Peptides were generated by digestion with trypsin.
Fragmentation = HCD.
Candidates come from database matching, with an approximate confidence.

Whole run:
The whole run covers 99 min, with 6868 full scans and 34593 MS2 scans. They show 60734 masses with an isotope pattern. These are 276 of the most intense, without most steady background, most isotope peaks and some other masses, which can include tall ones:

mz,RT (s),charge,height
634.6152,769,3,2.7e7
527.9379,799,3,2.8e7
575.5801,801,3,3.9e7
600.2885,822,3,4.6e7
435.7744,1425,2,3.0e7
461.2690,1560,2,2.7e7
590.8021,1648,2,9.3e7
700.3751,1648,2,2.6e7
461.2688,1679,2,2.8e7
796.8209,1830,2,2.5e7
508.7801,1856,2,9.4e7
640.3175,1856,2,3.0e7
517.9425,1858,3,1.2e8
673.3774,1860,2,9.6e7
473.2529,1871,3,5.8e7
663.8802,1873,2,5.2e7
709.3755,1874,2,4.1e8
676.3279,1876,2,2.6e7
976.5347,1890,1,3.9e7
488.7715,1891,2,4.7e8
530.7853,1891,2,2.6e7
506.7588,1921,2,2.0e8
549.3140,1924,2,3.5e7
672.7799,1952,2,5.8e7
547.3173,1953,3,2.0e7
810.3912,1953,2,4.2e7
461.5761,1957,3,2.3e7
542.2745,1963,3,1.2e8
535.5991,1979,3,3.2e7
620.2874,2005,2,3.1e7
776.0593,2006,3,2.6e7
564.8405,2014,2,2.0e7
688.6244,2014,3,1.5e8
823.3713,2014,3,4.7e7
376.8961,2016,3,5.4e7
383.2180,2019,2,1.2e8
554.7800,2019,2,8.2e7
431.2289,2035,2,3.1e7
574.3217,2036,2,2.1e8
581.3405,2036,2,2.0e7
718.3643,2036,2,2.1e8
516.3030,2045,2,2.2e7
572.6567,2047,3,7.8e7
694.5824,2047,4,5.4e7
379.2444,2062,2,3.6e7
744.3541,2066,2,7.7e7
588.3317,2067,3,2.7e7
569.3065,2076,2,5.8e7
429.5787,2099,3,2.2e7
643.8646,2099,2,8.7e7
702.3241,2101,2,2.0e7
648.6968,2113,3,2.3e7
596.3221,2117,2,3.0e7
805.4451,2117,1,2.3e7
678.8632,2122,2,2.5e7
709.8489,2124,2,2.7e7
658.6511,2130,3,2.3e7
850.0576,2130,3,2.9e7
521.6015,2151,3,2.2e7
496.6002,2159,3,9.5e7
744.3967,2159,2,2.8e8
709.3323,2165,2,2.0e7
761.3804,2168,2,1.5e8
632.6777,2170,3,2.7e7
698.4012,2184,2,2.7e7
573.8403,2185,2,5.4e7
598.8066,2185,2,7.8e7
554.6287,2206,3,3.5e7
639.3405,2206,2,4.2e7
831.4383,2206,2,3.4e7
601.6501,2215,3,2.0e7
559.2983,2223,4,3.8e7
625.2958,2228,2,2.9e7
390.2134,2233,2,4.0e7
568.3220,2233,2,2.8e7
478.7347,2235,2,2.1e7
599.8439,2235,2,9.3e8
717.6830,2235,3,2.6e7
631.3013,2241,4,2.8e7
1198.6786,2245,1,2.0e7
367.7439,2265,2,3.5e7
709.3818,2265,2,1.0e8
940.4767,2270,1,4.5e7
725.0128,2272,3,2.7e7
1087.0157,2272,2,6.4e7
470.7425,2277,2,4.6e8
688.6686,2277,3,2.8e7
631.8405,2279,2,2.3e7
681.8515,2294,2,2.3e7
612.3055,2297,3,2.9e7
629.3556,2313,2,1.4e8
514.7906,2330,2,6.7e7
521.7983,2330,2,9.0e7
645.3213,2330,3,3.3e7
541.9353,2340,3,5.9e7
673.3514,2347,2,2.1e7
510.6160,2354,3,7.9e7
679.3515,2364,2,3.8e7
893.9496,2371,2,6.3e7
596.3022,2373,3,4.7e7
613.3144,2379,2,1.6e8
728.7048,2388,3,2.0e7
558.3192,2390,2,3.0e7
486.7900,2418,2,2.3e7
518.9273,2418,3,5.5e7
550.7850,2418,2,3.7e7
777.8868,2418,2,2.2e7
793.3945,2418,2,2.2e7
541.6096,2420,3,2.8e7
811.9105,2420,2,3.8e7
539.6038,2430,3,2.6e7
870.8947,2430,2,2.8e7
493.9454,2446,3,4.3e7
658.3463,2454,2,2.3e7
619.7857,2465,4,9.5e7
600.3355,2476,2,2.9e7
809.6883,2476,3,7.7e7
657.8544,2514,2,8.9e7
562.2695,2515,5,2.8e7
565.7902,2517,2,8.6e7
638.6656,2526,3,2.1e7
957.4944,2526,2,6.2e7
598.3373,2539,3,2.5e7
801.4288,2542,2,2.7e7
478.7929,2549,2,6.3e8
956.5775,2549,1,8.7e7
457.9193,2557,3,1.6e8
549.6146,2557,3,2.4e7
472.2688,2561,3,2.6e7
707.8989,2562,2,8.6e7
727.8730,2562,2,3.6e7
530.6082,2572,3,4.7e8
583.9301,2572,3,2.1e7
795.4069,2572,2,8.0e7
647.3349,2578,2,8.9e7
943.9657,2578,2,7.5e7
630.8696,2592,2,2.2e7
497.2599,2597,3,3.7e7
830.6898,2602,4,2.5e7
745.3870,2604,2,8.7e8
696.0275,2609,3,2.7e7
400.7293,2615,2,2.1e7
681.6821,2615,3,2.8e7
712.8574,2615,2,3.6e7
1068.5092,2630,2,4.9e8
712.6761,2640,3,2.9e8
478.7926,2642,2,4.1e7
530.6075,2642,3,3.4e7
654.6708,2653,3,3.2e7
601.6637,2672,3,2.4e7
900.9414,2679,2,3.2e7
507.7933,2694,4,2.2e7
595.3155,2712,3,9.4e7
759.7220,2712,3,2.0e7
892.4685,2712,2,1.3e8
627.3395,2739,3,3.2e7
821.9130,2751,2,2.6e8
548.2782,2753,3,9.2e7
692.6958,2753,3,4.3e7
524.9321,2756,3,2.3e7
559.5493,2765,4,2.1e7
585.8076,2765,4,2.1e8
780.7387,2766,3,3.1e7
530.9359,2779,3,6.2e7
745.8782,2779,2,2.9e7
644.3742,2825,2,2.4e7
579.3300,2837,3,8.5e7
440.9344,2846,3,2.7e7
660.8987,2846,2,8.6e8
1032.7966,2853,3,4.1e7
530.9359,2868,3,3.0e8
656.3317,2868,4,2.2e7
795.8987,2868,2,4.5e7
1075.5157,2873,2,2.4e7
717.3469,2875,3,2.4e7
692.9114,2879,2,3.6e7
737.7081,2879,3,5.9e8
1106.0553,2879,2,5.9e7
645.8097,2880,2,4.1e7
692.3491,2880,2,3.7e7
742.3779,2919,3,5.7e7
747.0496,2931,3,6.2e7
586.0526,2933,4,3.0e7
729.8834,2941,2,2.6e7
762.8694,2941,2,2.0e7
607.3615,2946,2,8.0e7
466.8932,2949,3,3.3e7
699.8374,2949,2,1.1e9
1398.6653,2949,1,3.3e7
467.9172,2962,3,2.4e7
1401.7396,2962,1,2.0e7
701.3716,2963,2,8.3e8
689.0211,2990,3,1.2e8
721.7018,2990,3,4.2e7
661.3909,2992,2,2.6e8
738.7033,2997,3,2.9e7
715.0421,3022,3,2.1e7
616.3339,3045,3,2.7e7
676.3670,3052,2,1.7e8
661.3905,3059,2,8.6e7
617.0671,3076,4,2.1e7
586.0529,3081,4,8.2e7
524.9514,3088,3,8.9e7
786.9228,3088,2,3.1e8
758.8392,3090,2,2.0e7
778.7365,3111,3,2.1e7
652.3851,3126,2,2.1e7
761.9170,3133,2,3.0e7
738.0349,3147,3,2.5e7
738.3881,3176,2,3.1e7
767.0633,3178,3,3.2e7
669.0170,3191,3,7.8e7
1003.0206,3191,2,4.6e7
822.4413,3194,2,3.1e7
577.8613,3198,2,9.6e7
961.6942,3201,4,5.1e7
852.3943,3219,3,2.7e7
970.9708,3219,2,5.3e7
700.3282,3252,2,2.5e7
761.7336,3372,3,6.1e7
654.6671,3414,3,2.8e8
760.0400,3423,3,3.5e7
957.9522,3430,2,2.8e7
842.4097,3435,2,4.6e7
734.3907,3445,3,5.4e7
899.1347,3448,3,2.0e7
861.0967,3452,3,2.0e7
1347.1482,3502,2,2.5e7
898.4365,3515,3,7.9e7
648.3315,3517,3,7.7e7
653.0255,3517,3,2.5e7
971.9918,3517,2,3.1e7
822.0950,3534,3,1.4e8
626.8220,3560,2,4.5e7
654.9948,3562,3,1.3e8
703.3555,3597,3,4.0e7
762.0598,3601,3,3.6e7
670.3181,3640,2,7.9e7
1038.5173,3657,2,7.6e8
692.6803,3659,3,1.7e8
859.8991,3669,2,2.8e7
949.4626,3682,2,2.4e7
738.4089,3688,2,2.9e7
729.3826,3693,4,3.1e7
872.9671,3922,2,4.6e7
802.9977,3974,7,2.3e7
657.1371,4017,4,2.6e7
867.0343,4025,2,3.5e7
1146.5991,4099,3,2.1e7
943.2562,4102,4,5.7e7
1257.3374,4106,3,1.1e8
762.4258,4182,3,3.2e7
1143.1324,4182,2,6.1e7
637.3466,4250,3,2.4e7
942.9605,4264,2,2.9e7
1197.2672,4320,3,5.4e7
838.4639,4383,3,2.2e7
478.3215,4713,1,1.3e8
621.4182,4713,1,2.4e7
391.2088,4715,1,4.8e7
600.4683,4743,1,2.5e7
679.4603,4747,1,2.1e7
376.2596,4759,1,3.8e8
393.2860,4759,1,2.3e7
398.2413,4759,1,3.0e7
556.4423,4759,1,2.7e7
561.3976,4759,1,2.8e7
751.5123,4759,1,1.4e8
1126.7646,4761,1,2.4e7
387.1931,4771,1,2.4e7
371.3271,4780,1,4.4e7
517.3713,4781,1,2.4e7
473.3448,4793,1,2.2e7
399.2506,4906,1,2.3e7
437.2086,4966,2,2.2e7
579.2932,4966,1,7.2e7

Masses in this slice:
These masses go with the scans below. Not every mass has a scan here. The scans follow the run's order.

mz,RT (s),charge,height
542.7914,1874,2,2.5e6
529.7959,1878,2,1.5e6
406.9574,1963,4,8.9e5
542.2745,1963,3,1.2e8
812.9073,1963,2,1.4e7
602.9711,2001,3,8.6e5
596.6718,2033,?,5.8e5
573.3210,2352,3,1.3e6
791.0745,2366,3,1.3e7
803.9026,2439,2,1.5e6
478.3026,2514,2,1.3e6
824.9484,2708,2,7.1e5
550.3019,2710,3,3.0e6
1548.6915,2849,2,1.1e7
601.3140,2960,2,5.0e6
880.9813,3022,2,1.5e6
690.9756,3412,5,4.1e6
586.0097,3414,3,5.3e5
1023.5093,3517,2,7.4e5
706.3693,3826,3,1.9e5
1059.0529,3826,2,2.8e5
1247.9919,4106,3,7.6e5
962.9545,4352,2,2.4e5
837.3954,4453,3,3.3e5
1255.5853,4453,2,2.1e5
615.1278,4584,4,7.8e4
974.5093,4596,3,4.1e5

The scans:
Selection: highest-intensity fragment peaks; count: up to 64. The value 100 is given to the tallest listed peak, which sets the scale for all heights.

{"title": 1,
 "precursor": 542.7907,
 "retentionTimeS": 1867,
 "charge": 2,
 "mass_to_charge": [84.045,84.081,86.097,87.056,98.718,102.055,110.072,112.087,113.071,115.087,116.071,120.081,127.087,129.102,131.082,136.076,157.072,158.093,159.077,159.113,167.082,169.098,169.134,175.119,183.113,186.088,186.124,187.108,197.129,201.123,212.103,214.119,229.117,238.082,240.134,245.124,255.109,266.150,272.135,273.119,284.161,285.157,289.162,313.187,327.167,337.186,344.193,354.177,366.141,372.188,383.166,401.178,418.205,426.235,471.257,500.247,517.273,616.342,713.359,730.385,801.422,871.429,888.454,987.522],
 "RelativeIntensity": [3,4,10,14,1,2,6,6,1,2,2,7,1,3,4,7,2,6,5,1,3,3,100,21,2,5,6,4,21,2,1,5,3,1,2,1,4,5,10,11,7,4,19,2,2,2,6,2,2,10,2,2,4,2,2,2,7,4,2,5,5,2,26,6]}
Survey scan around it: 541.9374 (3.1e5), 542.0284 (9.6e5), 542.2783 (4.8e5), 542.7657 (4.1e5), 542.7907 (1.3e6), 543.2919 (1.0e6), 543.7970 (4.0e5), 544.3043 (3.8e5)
Top hit: PVSANVVENR
Probability correct: 99%
Annotation:
* 169.134 = a2
* 888.454 = y8
* 197.129 = b2
* 175.119 = y1
* 289.162 = y2
* 87.056 = imm N
* 273.119 = int. SAN
* 272.135 = y2-NH3
* 372.188 = int. VSAN
* 517.273 = y4
* 284.161 = b3
* 158.093 = y1-NH3
* 987.522 = y9
* 112.087 = imm R-NH3
* 186.124 = int. NV-CO
* 730.385 = y6
* 214.119 = int. NV
* 159.077 = int. SA
* 801.422 = y7
* 186.088 = int. AN
* 266.150 = b3-H2O
* 187.108 = int. VS
* 616.342 = y5
* 418.205 = y3
* 131.082 = int. SA-CO
* 255.109 = int. SAN-H2O
* 285.157 = int. ANV
* 84.045 = imm E-H2O
* 229.117 = int. VE
* 169.098 = int. VS-H2O
* 102.055 = imm E
* 871.429 = y8-NH3
* 713.359 = y6-NH3
* 500.247 = y4-NH3
* 401.178 = y3-NH3
* 201.123 = int. VE-CO
* 313.187 = int. NVV
* 337.186 = b4-H2O
* 159.113 = int. VS-CO

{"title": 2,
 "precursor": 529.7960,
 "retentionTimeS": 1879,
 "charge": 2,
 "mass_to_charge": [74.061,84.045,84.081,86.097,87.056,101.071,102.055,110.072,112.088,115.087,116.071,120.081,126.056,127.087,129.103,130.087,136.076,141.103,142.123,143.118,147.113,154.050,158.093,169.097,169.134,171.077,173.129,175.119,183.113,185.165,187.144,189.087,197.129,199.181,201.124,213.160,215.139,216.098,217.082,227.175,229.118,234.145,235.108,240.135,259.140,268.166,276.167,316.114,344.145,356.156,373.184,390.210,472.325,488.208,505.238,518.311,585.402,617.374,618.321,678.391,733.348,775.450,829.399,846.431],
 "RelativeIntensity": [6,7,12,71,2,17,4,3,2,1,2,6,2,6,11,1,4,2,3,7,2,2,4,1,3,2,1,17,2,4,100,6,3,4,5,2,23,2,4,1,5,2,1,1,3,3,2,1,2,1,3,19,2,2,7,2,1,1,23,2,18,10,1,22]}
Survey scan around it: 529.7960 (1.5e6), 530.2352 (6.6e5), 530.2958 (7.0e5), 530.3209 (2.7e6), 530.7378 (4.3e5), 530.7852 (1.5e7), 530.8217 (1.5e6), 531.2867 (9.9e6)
Top hit: SEQEIALLR
Probability correct: 95%
Annotation:
* 86.097 = imm L/I
* 101.071 = imm Q
* 175.119 = y1
* 84.045 = imm E-H2O
* 189.087 = a2
* 217.082 = b2
* 102.055 = imm E
* 158.093 = y1-NH3
* 112.088 = imm R-NH3
* 472.325 = y4
* 585.402 = y5
Apparently also in the isolation window: TLLDIDNTR, 2+, precursor 530.79. Ions: b2 215.139, y2 276.167, y3 390.210, y4 505.238, y5 618.321, y6 733.348, y7 846.431

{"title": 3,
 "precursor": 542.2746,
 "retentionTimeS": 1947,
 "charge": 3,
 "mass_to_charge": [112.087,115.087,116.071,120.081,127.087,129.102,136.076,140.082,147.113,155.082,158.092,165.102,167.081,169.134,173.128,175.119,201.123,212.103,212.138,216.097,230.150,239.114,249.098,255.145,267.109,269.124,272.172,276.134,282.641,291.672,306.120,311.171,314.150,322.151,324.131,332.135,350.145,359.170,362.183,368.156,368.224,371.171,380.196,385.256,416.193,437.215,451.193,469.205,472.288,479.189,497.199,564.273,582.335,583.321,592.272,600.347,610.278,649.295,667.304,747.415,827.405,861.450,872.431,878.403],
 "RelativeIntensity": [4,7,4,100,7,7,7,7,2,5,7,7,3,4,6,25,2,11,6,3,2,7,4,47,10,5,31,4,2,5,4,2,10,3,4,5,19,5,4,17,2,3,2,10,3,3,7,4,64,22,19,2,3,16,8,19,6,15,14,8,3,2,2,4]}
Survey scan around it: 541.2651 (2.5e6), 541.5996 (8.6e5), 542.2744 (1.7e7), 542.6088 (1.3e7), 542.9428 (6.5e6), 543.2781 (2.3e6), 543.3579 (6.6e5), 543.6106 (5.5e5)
Top hit: ETHELGPNFQSLPR
Probability correct: 99%
Annotation:
* 120.081 = imm F
* 472.288 = y4
* 255.145 = y2-NH3
* 272.172 = y2
* 175.119 = y1
* 479.189 = b4-H2O
* 497.199 = b4
* 350.145 = b3-H2O
* 600.347 = y5
* 368.156 = b3
* 583.321 = y5-NH3
* 649.295 = b6-H2O
* 667.304 = b6
* 212.103 = int. PN
* 385.256 = y3
* 267.109 = int. HE
* 747.415 = y6
* 592.272 = b5-H2O
* 127.087 = int. GP-CO
* 158.092 = y1-NH3
* 239.114 = int. TH
* 610.278 = b5
* 173.128 = int. SL-CO
* 359.170 = int. PNF
* 155.082 = int. GP
* 291.672 = y5-H2O^2+
* 269.124 = int. GPN
* 112.087 = imm R-NH3
* 878.403 = b8
* 469.205 = a4
* 249.098 = int. HE-H2O
* 276.134 = int. FQ
* 437.215 = int. HELG
* 416.193 = int. GPNF
* 582.335 = y5-H2O
* 216.097 = int. QS
* 861.450 = y7
* 201.123 = int. SL

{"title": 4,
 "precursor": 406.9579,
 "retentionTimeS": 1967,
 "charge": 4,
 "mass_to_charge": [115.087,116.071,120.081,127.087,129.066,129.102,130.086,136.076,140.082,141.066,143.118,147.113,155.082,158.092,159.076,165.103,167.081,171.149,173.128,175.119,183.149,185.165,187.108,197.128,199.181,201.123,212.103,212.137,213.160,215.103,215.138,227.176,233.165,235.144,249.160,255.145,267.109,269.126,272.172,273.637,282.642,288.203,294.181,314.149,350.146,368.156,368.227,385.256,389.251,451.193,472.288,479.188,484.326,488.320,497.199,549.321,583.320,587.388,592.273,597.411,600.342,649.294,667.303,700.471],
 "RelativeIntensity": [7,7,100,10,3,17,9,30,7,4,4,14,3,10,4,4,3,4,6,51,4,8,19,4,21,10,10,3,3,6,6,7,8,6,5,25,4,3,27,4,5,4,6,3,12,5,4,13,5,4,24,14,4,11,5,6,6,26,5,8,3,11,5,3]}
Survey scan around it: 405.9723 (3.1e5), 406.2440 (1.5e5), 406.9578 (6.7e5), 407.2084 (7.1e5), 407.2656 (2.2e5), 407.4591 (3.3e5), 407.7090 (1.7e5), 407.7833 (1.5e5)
The same neutral mass as scan 3, in a different charge state and at about the same time. Shared peaks include that scan's b3, b4, b6, y1, y2, y3, y4 and y5.
Top hit: ETHELGPNFQSLPR
Probability correct: 99%
Annotation:
* 120.081 = imm F
* 175.119 = y1
* 272.172 = y2
* 255.145 = y2-NH3
* 472.288 = y4
* 479.188 = b4-H2O
* 385.256 = y3
* 350.146 = b3-H2O
* 649.294 = b6-H2O
* 201.123 = int. SL
* 212.103 = int. PN
* 158.092 = y1-NH3
* 127.087 = int. GP-CO
* 173.128 = int. SL-CO
* 583.320 = y5-NH3
* 667.303 = b6
* 368.156 = b3
* 592.273 = b5-H2O
* 497.199 = b4
* 368.227 = y3-NH3
* 267.109 = int. HE
* 269.126 = int. GPN
* 155.082 = int. GP
* 600.342 = y5

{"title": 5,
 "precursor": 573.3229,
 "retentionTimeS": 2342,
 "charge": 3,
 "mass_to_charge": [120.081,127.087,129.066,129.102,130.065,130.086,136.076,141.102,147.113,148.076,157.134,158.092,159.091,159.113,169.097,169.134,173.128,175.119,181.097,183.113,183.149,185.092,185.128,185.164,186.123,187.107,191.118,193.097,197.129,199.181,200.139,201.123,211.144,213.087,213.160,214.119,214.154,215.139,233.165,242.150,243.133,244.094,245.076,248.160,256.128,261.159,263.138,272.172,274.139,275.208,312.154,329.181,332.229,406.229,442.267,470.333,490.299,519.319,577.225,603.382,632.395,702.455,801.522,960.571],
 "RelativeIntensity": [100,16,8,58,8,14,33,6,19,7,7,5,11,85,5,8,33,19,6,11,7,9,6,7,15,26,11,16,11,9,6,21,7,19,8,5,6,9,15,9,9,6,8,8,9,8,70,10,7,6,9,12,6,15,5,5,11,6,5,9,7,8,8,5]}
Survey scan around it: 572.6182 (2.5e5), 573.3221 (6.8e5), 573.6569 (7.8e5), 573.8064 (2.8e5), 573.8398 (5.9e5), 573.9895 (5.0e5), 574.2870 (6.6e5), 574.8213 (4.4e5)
Top hit: FADENVQIVVLGTGKK
Probability correct: 99%
Annotation:
* 120.081 = imm F
* 129.102 = y1-H2O
* 147.113 = y1
* 130.086 = y1-NH3
* 329.181 = int. LGTG
* 191.118 = a2
* 490.299 = y5
* 603.382 = y6
* 702.455 = y7
* 801.522 = y8
* 275.208 = y2
* 332.229 = y3
* 577.225 = b5
Apparently also in the isolation window: SVSLQLISATK, 2+, precursor 573.84. Ions: b2 187.107, y2 248.160, b3 274.139, y4 406.229, y6 632.395, y9 960.571

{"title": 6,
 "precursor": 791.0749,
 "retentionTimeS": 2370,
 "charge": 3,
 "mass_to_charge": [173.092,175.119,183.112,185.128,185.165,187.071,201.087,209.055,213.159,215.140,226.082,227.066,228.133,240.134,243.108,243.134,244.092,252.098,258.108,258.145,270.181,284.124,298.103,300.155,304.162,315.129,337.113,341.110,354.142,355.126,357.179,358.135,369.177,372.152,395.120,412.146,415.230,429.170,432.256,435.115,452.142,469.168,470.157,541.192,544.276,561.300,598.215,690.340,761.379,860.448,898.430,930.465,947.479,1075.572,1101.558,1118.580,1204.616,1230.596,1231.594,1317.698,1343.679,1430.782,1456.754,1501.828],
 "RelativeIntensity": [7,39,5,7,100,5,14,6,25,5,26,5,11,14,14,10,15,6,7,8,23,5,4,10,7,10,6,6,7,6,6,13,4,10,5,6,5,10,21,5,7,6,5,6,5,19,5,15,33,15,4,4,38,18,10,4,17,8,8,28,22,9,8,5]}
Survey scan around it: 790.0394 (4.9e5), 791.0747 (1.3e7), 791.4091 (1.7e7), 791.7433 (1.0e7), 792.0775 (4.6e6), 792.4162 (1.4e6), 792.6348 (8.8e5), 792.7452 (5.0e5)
Top hit: not identified

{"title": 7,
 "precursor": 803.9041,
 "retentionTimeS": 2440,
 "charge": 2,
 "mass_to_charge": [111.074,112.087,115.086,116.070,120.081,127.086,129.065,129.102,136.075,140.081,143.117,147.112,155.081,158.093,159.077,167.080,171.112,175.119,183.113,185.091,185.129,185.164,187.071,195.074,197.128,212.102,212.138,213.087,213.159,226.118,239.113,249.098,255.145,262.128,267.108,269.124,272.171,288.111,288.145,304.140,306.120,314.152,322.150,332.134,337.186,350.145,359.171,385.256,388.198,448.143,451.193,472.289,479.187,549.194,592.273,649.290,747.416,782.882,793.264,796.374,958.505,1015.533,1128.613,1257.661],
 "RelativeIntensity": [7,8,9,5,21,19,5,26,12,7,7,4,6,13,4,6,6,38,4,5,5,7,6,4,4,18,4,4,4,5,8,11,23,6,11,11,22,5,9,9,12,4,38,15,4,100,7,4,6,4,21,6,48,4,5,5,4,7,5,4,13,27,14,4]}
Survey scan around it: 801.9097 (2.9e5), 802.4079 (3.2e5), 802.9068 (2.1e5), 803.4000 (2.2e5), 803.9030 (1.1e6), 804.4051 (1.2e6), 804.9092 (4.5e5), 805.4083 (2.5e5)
Against scan 3, the neutral mass is about 18.01 Da lighter. Recurring here: that scan's y1, y2, y3, y4 and y6. Shifted by that mass: scan 3's b3 to 350.145, b4 to 479.187, b5 to 592.273, b6 to 649.290.
Top hit: ET[Dehydrated]HELGPNFQSLPR
Probability correct: 65%
Lower-ranked matches: E[Dehydrated]THELGPNFQSLPR [25%]
Positional isomers that this scan does not fully resolve.
Annotation (top candidate):
* 350.145 = b3
* 479.187 = b4
* 175.119 = y1
* 322.150 = a3
* 1015.533 = y9
* 255.145 = y2-NH3
* 272.171 = y2
* 451.193 = a4
* 120.081 = imm F
* 127.086 = int. GP-CO
* 212.102 = int. PN
* 332.134 = b3-H2O
* 1128.613 = y10
* 158.093 = y1-NH3
* 958.505 = y8
* 267.108 = int. HE
* 249.098 = int. HE-H2O
* 269.124 = int. GPN
* 112.087 = imm R-NH3
* 239.113 = int. HE-CO
* 143.117 = int. LG-CO
* 359.171 = int. PNF
* 472.289 = y4
* 171.112 = int. LG
* 155.081 = int. GP
* 592.273 = b5
* 185.091 = a2
* 649.290 = b6
* 1257.661 = y11
* 213.087 = b2
* 385.256 = y3
* 747.416 = y6
* 195.074 = b2-H2O

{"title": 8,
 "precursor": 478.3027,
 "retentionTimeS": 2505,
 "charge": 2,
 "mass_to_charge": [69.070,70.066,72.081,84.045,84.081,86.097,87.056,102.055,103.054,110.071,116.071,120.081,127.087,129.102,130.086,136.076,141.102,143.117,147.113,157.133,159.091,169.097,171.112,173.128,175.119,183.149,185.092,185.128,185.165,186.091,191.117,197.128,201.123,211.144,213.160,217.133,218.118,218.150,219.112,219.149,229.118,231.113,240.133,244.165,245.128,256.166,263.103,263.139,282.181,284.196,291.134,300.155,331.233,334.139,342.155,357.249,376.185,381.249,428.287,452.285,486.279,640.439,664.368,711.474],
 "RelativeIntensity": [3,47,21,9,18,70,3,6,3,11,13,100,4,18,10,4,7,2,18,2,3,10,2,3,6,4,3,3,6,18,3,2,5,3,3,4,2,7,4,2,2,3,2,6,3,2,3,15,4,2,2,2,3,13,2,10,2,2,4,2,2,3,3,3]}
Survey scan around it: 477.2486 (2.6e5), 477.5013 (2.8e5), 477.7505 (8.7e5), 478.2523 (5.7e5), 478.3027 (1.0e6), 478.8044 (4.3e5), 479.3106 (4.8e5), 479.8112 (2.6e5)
Top hit: FPALVAPIK
Probability correct: 98%
Annotation:
* 120.081 = imm F
* 86.097 = imm L/I
* 70.066 = imm P
* 72.081 = imm V
* 84.081 = imm K-NH3
* 129.102 = y1-H2O
* 147.113 = y1
* 169.097 = int. PA
* 130.086 = y1-NH3
* 357.249 = y3
* 141.102 = int. PA-CO
* 185.165 = int. LV-CO
* 428.287 = y4
* 282.181 = int. PAL
* 183.149 = int. PI-CO
* 217.133 = a2
* 213.160 = int. LV
* 711.474 = y7
* 245.128 = b2
* 640.439 = y6
* 185.128 = int. AL
* 211.144 = int. PI
* 157.133 = int. AL-CO
* 452.285 = int. PALVA
* 284.196 = int. ALV
* 171.112 = int. VA
* 381.249 = int. PALV
* 143.117 = int. VA-CO

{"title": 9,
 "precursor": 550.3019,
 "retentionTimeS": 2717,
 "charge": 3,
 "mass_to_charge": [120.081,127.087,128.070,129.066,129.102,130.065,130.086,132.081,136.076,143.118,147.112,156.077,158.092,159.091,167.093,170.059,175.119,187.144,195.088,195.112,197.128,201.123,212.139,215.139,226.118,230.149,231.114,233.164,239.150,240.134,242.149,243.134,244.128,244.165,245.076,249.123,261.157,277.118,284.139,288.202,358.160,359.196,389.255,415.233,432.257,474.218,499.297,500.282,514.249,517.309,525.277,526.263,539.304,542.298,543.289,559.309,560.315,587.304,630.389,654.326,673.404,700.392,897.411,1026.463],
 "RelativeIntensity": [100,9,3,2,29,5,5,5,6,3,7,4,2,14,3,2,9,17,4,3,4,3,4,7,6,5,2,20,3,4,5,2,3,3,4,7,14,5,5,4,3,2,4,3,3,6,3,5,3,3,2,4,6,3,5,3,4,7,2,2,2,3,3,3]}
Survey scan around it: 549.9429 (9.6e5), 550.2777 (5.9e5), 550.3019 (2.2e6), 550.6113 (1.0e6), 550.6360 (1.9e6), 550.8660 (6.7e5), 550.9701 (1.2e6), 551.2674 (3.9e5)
Top hit: TKEDIIEFIQK[Carbamyl]NK
Probability correct: 90%
Annotation:
* 120.081 = imm F
* 129.102 = y1-H2O
* 261.157 = y2
* 587.304 = b5
* 215.139 = int. IE-CO
* 249.123 = int. EF-CO
* 147.112 = y1
* 474.218 = b4
* 230.149 = b2
* 130.086 = y1-NH3
* 242.149 = int. IQ
* 543.289 = y4-NH3
* 277.118 = int. EF
* 212.139 = b2-H2O
* 560.315 = y4
* 245.076 = int. ED
* 358.160 = int. EDI
* 559.309 = a5
* 432.257 = y3
* 415.233 = y3-NH3
* 244.128 = y2-NH3
* 700.392 = b6
* 243.134 = int. IE
* 673.404 = y5
* 359.196 = b3

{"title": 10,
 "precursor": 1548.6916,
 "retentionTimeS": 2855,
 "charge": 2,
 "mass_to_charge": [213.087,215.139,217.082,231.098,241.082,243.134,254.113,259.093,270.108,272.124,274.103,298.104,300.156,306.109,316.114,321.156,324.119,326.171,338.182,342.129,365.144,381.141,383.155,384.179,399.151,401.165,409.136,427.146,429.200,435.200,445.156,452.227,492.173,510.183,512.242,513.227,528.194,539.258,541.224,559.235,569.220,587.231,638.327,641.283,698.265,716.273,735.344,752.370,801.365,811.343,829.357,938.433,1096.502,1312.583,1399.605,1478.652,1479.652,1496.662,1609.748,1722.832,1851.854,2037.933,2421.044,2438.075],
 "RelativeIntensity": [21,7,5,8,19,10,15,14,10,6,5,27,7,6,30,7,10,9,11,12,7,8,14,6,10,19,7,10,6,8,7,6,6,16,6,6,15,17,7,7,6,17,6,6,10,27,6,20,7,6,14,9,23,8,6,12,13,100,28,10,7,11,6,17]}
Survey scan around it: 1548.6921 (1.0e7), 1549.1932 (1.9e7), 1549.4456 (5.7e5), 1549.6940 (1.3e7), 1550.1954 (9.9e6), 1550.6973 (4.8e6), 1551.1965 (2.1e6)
Top hit: no confident match

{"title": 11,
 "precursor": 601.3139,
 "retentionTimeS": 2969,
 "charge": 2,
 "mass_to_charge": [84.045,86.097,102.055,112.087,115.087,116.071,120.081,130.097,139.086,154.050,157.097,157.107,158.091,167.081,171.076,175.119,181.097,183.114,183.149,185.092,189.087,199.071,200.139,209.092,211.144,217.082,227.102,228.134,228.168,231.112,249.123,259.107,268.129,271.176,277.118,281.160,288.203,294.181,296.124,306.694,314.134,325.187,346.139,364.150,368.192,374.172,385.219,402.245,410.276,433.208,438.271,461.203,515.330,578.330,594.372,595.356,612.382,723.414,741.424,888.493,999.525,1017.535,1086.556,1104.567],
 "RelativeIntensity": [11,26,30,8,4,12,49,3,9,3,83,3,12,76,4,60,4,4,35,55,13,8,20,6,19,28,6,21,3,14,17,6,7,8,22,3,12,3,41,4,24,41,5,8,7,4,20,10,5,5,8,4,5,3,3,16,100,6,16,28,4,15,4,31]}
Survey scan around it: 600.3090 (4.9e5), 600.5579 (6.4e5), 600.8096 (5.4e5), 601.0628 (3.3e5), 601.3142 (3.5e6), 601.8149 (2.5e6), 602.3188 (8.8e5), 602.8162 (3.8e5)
Top hit: PSEFEPINLR
Probability correct: 99%
Annotation:
* 612.382 = y5
* 157.097 = a2
* 167.081 = b2-H2O
* 175.119 = y1
* 185.092 = b2
* 120.081 = imm F
* 296.124 = b3-H2O
* 325.187 = int. PIN
* 183.149 = int. PI-CO
* 1104.567 = y9
* 102.055 = imm E
* 217.082 = int. SE
* 888.493 = y7
* 86.097 = imm L/I
* 314.134 = b3
* 277.118 = int. EF
* 228.134 = int. IN
* 200.139 = int. IN-CO
* 385.219 = y3-NH3
* 211.144 = int. PI
* 249.123 = int. EF-CO
* 595.356 = y5-NH3
* 741.424 = y6
* 1017.535 = y8
* 189.087 = int. SE-CO
* 158.091 = y1-NH3
* 288.203 = y2
* 84.045 = imm E-H2O
* 402.245 = y3
* 364.150 = int. SEF
* 112.087 = imm R-NH3
* 271.176 = y2-NH3
* 438.271 = int. PINL
* 199.071 = int. SE-H2O
* 259.107 = int. EF-H2O
* 723.414 = y6-H2O
* 227.102 = int. EP
* 209.092 = int. EP-H2O
* 433.208 = a4
* 515.330 = y4
* 346.139 = int. SEF-H2O
* 306.694 = y5^2+
* 374.172 = int. FEP
* 999.525 = y8-H2O
* 1086.556 = y9-H2O
* 461.203 = b4
* 157.107 = y1-H2O

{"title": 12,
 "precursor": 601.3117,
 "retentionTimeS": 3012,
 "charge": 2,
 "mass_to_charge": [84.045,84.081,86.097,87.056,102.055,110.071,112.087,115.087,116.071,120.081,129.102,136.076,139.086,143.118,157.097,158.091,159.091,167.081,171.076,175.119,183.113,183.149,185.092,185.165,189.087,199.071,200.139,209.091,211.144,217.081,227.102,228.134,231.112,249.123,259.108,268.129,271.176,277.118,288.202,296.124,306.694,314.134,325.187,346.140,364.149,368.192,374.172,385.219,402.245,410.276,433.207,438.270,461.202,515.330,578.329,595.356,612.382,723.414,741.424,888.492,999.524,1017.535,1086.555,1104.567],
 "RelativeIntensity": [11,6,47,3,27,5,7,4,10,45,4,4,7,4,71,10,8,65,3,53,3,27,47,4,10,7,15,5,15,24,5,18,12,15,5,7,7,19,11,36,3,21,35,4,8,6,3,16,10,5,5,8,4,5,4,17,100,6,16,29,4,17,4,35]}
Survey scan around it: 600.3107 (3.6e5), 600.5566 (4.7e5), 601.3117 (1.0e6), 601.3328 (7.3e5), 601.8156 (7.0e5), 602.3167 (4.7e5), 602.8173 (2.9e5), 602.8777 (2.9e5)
Same precursor as scan 11. Shared peaks include scan 11's y3, y4, y5, y5^2+, y6, y7, y8 and y9.
Top hit: PSEFEPINLR
Probability correct: 99%
Annotation:
* 612.382 = y5
* 157.097 = a2
* 167.081 = b2-H2O
* 175.119 = y1
* 185.092 = b2
* 86.097 = imm L/I
* 120.081 = imm F
* 296.124 = b3-H2O
* 325.187 = int. PIN
* 1104.567 = y9
* 888.492 = y7
* 183.149 = int. PI-CO
* 102.055 = imm E
* 217.081 = int. SE
* 314.134 = b3
* 277.118 = int. EF
* 228.134 = int. IN
* 1017.535 = y8
* 595.356 = y5-NH3
* 385.219 = y3-NH3
* 741.424 = y6
* 211.144 = int. PI
* 200.139 = int. IN-CO
* 249.123 = int. EF-CO
* 84.045 = imm E-H2O
* 288.202 = y2
* 189.087 = int. SE-CO
* 158.091 = y1-NH3
* 402.245 = y3
* 364.149 = int. SEF
* 438.270 = int. PINL
* 112.087 = imm R-NH3
* 271.176 = y2-NH3
* 199.071 = int. SE-H2O
* 723.414 = y6-H2O
* 515.330 = y4
* 259.108 = int. EF-H2O
* 433.207 = a4
* 209.091 = int. EP-H2O
* 227.102 = int. EP
* 461.202 = b4
* 999.524 = y8-H2O
* 346.140 = int. SEF-H2O
* 1086.555 = y9-H2O
* 306.694 = y5^2+
* 374.172 = int. FEP
* 87.056 = imm N

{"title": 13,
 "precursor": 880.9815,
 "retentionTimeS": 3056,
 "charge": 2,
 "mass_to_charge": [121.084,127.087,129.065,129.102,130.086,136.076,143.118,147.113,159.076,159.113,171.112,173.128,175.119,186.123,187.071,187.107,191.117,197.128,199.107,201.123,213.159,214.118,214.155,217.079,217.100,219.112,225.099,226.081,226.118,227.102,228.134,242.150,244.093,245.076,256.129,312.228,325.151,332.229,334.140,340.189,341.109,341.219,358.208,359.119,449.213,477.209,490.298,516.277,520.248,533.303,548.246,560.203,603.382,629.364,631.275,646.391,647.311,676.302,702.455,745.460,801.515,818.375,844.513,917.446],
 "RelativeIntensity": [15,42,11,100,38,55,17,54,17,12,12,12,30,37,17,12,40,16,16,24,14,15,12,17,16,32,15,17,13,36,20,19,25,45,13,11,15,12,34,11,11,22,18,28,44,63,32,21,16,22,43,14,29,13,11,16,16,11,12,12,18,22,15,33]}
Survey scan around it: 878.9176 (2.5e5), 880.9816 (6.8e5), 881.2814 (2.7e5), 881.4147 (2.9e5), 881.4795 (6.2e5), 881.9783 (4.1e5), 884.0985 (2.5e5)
Top hit: FADENVQIVVLGTGK[Carbamyl]K
Probability correct: 35%
Annotation:
* 129.102 = y1-H2O
* 147.113 = y1
* 191.117 = a2
* 130.086 = y1-NH3
* 334.140 = b3
* 917.446 = b8
* 219.112 = b2
* 359.119 = int. DEN
* 533.303 = y5
* 341.219 = int. VQI
* 516.277 = y5-NH3
* 358.208 = y3-NH3
* 646.391 = y6
* 844.513 = y8
* 560.203 = b5-NH3
* 629.364 = y6-NH3
* 745.460 = y7
* 341.109 = int. DEN-H2O
* 676.302 = b6
* 312.228 = int. IVV

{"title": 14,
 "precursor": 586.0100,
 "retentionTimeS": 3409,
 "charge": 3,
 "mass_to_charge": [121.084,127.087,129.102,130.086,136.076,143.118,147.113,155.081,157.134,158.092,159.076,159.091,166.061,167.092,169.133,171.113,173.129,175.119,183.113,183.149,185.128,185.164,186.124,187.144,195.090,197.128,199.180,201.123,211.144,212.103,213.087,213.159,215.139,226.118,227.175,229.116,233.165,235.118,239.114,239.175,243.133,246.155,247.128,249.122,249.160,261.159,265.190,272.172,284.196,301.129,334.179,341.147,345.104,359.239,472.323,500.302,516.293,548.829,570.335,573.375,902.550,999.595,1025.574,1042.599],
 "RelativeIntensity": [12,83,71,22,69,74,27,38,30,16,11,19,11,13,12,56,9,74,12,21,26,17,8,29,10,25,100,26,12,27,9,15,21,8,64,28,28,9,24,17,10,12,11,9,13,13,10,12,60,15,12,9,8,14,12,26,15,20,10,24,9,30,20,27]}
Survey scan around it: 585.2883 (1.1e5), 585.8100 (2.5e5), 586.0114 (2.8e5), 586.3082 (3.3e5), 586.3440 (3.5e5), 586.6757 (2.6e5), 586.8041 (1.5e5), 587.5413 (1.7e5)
Top hit: no confident match

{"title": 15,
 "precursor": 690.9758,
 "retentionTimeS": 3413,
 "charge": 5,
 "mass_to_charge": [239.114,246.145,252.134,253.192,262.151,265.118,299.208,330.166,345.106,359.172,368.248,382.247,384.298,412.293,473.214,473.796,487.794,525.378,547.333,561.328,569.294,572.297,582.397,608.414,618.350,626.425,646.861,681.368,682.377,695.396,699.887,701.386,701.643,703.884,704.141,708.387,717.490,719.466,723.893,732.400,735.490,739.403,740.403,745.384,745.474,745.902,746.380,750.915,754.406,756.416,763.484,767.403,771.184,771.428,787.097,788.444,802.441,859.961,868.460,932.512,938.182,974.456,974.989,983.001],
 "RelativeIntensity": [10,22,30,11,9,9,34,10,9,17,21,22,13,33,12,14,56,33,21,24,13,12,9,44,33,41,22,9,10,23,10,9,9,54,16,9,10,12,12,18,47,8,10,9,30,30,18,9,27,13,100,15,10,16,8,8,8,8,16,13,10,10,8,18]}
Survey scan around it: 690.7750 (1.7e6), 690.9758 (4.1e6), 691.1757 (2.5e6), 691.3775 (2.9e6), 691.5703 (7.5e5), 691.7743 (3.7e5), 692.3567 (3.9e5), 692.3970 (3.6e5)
Top hit: unassigned

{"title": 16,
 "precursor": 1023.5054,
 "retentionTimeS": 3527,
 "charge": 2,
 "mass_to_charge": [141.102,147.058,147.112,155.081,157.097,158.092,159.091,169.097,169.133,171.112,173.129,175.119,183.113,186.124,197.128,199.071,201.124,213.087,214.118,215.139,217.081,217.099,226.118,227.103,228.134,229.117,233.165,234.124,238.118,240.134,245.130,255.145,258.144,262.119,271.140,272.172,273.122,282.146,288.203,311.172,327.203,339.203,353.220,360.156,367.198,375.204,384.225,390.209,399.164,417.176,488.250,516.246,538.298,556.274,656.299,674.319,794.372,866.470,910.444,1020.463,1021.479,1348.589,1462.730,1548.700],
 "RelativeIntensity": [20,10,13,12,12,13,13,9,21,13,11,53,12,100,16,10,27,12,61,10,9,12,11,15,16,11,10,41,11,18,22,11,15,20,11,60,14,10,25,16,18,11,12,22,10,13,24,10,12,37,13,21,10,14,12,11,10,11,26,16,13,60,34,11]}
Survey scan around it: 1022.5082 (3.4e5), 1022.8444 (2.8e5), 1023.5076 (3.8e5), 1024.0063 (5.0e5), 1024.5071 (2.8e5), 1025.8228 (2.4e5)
Top hit: PPSSGSAPVNLEPFFESAGR
Probability correct: 40%
Annotation:
* 175.119 = y1
* 1462.730 = y13
* 910.444 = y8
* 1021.479 = y9-H2O
* 158.092 = y1-NH3
* 282.146 = b3
* 390.209 = y4

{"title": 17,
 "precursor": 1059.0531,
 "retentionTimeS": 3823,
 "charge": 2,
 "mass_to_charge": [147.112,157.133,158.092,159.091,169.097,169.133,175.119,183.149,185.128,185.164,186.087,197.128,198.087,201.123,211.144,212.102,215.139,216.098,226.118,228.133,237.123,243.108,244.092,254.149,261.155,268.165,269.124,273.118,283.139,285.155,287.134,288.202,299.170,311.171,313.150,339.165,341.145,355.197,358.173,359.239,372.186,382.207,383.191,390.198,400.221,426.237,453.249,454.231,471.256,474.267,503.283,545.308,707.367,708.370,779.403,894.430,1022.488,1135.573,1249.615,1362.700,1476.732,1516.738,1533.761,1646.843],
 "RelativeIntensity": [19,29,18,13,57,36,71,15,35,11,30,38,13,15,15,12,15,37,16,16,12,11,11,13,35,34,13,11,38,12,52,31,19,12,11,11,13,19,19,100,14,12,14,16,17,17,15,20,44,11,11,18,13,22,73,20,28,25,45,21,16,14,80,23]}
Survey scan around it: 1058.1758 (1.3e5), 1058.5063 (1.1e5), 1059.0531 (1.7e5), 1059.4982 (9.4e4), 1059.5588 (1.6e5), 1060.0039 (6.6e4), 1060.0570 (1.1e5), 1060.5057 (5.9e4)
Top hit: ALTNAIGNLNIQDAYADALR
Probability correct: 99%
Annotation:
* 359.239 = y3
* 1533.761 = y14
* 779.403 = y7
* 175.119 = y1
* 287.134 = int. TNA
* 1249.615 = y11
* 471.256 = b5
* 197.128 = int. LT-H2O
* 216.098 = int. TN
* 185.128 = b2
* 268.165 = b3-H2O
* 288.202 = y2
* 186.087 = int. NA
* 157.133 = a2
* 1022.488 = y9
* 1135.573 = y10
* 1646.843 = y15
* 708.370 = y6
* 1362.700 = y12
* 894.430 = y8
* 454.231 = b5-NH3
* 299.170 = int. NAI
* 158.092 = y1-NH3
* 545.308 = y5
* 400.221 = b4
* 228.133 = int. NL
* 1476.732 = y13
* 215.139 = int. LT
* 453.249 = b5-H2O
* 383.191 = b4-NH3
* 1516.738 = y14-NH3
* 198.087 = int. TN-H2O
* 269.124 = int. TNA-H2O
* 285.155 = int. IGN
* 382.207 = b4-H2O
* 474.267 = y4
* 244.092 = int. QD

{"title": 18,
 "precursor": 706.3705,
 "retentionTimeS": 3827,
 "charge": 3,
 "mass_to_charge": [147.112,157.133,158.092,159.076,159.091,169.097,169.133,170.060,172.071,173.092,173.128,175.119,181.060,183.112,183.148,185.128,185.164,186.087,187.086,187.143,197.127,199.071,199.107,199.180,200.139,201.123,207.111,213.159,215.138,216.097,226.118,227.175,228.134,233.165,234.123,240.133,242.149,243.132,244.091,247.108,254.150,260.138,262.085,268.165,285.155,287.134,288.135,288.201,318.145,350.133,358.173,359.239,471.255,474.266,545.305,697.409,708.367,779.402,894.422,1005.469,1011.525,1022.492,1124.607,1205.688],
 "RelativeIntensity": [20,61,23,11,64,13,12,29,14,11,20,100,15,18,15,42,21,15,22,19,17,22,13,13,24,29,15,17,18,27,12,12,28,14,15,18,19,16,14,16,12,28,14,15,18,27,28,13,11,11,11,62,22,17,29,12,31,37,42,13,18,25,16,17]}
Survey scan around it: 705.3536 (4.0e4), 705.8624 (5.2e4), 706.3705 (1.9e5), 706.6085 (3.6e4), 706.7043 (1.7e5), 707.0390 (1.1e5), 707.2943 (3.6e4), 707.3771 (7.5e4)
The same neutral mass as scan 17, in a different charge state and at about the same time. Shared peaks include scan 17's y2, y3, y4, y5, y6, y7, y8 and y9.
Top hit: ALTNAIGNLNIQDAYADALR
Probability correct: 99%
Annotation:
* 175.119 = y1
* 359.239 = y3
* 157.133 = a2
* 185.128 = b2
* 894.422 = y8
* 779.402 = y7
* 708.367 = y6
* 545.305 = y5
* 287.134 = int. TNA
* 1022.492 = y9
* 158.092 = y1-NH3
* 471.255 = b5
* 242.149 = int. AIG
* 285.155 = int. IGN
* 474.266 = y4
* 268.165 = b3-H2O
* 288.201 = y2
* 1005.469 = y9-NH3
* 350.133 = int. DAY

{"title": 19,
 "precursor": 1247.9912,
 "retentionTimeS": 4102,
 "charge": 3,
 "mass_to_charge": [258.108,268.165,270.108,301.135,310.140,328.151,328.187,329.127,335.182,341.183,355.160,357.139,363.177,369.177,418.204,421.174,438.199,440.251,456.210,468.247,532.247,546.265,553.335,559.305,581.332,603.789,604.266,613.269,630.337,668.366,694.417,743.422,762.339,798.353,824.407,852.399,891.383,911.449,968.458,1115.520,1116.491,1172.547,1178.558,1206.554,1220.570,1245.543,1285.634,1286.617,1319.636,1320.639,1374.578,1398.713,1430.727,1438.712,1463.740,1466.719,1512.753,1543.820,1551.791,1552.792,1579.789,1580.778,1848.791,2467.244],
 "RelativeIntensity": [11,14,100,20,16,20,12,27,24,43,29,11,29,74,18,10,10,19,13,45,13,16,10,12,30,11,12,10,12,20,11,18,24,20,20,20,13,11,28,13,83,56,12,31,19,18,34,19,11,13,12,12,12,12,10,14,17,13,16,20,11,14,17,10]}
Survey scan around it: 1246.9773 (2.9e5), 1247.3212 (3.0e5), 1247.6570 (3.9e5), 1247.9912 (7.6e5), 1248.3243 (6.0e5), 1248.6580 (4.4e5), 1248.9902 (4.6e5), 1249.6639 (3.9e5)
Top hit: LSPGDVVIIPAGHPVAISASSNLNLVGFGINAENNQ[Deamidated]R
Probability correct: 25%
Lower-ranked matches: LSPGDVVIIPAGHPVAISASSNLNLVGFGINAENNQR[Deamidated] [15%]; LSPGDVVIIPAGHPVAISASSNLNLVGFGINAENN[Deamidated]QR [15%]
Positional isomers that this scan does not fully resolve.
Annotation (top candidate):
* 668.366 = b7
* 1220.570 = y11
* 418.204 = y3
* 532.247 = y4
* 1320.639 = y12 13C
* 1319.636 = y12

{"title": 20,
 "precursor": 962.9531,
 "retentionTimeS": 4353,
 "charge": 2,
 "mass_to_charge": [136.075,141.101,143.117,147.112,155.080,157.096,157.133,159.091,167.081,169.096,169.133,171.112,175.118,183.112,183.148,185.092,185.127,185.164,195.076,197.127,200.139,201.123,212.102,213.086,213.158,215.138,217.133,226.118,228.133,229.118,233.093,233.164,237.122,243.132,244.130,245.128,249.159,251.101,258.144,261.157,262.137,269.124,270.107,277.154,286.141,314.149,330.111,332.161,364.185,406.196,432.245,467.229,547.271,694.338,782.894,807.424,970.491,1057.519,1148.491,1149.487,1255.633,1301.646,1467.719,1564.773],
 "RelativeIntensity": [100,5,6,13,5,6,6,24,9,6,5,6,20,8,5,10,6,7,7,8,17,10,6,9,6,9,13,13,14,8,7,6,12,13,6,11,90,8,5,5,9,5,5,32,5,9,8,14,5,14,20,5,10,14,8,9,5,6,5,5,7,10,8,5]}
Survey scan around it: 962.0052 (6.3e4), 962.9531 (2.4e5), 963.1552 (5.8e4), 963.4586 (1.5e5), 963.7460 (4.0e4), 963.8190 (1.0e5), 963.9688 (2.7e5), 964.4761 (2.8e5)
Top hit: YIEMSPFSYLFDGLDK
Probability correct: 99%
Annotation:
* 136.075 = imm Y
* 249.159 = a2
* 277.154 = b2
* 432.245 = y4
* 332.161 = int. SPF
* 406.196 = b3
* 694.338 = y6
* 243.132 = int. IE
* 147.112 = y1
* 217.133 = int. PF-CO
* 245.128 = int. PF
* 185.092 = int. SP
* 547.271 = y5
* 1301.646 = y11
* 201.123 = int. LD-CO
* 167.081 = int. SP-H2O
* 314.149 = int. SPF-H2O
* 262.137 = y2
* 215.138 = int. IE-CO
* 807.424 = y7
* 229.118 = int. LD
* 251.101 = int. SY
* 233.093 = int. SY-H2O
* 143.117 = int. GL-CO
* 1057.519 = y9
* 244.130 = y2-H2O
* 233.164 = int. LF-CO
* 171.112 = int. GL
* 157.096 = int. SP-CO
* 261.157 = int. LF
* 970.491 = y8
* 364.185 = int. SYL
* 286.141 = int. DGL

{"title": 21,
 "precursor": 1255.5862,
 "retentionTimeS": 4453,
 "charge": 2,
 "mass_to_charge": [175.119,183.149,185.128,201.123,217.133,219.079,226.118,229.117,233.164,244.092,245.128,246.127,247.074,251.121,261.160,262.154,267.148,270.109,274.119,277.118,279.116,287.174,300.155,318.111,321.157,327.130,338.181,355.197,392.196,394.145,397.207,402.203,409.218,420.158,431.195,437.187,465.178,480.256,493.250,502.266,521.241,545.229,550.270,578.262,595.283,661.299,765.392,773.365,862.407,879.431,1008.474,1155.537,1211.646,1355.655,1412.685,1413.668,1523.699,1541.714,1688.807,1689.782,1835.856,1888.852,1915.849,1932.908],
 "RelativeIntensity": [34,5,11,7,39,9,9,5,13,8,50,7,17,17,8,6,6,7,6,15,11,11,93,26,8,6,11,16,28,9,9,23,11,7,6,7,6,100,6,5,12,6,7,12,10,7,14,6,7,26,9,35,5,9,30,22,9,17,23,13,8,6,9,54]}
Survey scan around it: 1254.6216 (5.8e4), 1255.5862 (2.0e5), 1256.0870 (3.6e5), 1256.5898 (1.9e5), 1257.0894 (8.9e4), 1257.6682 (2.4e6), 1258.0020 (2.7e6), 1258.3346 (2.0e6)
Top hit: IADMFPFFEGTVFENGIDAAYR
Probability correct: 99%
Annotation:
* 480.256 = y4
* 300.155 = b3
* 1932.908 = y17
* 245.128 = int. FP
* 217.133 = int. FP-CO
* 175.119 = y1
* 1412.685 = y13
* 392.196 = y3-NH3
* 318.111 = int. ADM
* 879.431 = y8
* 1541.714 = y14
* 247.074 = int. DM
* 251.121 = int. MF-CO
* 277.118 = int. FE
* 765.392 = y7
* 521.241 = int. PFFE
* 578.262 = b5
* 185.128 = b2
* 338.181 = y2
* 279.116 = int. MF
* 409.218 = y3
* 595.283 = y5
* 219.079 = int. DM-CO
* 1008.474 = y9
* 394.145 = int. DMF
* 1523.699 = y14-H2O
* 1835.856 = y16
* 244.092 = int. EN
* 321.157 = y2-NH3
* 550.270 = a5
* 862.407 = y8-NH3
* 201.123 = int. TV
* 465.178 = int. ADMF
* 431.195 = b4
* 229.117 = int. ID

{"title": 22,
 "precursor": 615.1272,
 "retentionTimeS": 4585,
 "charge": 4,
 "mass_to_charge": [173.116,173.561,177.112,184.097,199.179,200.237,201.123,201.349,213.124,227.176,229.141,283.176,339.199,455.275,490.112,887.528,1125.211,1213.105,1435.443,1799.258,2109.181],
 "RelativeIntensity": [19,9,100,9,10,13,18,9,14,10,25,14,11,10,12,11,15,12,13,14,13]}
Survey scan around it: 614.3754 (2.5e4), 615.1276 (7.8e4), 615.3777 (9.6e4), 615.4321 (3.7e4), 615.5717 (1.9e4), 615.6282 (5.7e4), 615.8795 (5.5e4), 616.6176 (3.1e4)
Top hit: not identified

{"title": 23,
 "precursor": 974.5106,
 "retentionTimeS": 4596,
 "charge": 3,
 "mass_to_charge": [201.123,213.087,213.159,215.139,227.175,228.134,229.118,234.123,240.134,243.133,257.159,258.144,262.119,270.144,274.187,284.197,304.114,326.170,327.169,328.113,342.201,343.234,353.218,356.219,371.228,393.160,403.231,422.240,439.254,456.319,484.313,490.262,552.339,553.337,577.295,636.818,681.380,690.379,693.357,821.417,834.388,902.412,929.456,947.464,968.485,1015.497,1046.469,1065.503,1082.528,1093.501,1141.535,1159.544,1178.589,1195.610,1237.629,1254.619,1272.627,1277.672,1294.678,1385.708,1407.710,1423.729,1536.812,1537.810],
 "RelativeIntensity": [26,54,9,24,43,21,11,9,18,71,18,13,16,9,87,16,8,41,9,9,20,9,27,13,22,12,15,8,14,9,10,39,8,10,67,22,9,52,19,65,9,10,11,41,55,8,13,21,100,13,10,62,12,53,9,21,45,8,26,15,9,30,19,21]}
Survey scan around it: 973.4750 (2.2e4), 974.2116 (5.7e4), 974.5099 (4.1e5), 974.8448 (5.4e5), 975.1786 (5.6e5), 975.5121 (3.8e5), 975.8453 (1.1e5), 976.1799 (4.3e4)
Top hit: ILGSLSSSSDPDLILEVLNFMLSSEVR
Probability correct: 99%
Annotation:
* 1082.528 = y9
* 274.187 = y2
* 243.133 = int. LE
* 577.295 = y5
* 821.417 = y7
* 1159.544 = b12
* 968.485 = y8
* 213.087 = int. DP
* 1195.610 = y10
* 690.379 = y6
* 1272.627 = b13
* 227.175 = b2
* 326.170 = int. PDL
* 947.464 = b10
* 490.262 = y4
* 1423.729 = y12
* 353.218 = b4-H2O
* 1294.678 = y11
* 201.123 = int. SL
* 215.139 = int. LE-CO
* 371.228 = b4
* 1254.619 = b13-H2O
* 1537.810 = y13 13C
* 228.134 = int. LN
* 1065.503 = y9-NH3
* 342.201 = int. DLI
* 1536.812 = y13
* 240.134 = int. LGS-H2O
* 257.159 = y2-NH3
* 284.197 = b3
* 262.119 = int. NF
* 1385.708 = b14
* 403.231 = y3
* 439.254 = int. PDLI
* 356.219 = int. ILE
* 258.144 = int. LGS
* 393.160 = int. NFM
* 1178.589 = y10-NH3
* 929.456 = b10-H2O
* 229.118 = int. DL
* 553.337 = b6-H2O
* 484.313 = b5
* 1141.535 = b12-H2O
* 234.123 = int. NF-CO
* 213.159 = int. VL
* 343.234 = a4
* 681.380 = int. PDLILE
* 456.319 = a5
* 328.113 = int. DPD
* 304.114 = int. SSE
* 552.339 = int. PDLIL

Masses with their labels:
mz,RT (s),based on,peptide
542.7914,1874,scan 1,PVSANVVENR
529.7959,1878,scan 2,SEQEIALLR
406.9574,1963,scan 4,ETHELGPNFQSLPR
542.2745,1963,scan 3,ETHELGPNFQSLPR
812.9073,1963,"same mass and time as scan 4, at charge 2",ETHELGPNFQSLPR
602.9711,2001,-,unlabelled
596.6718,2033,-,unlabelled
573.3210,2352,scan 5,FADENVQIVVLGTGKK
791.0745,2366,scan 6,unlabelled
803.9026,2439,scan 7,ET[Dehydrated]HELGPNFQSLPR (site uncertain)
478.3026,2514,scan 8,FPALVAPIK
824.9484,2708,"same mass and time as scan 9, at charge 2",TKEDIIEFIQK[Carbamyl]NK
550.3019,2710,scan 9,TKEDIIEFIQK[Carbamyl]NK
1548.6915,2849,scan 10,unlabelled
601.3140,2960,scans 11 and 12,PSEFEPINLR
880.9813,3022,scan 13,FADENVQIVVLGTGK[Carbamyl]K (only a guess)
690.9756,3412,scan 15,unlabelled
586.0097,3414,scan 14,unlabelled
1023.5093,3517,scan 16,PPSSGSAPVNLEPFFESAGR (only a guess)
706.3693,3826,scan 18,ALTNAIGNLNIQDAYADALR
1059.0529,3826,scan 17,ALTNAIGNLNIQDAYADALR
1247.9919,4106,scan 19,LSPGDVVIIPAGHPVAISASSNLNLVGFGINAENNQ[Deamidated]R (only a guess)
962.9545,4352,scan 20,YIEMSPFSYLFDGLDK
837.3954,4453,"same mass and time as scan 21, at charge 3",IADMFPFFEGTVFENGIDAAYR
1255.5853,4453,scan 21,IADMFPFFEGTVFENGIDAAYR
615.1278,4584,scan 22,unlabelled
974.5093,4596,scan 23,ILGSLSSSSDPDLILEVLNFMLSSEVR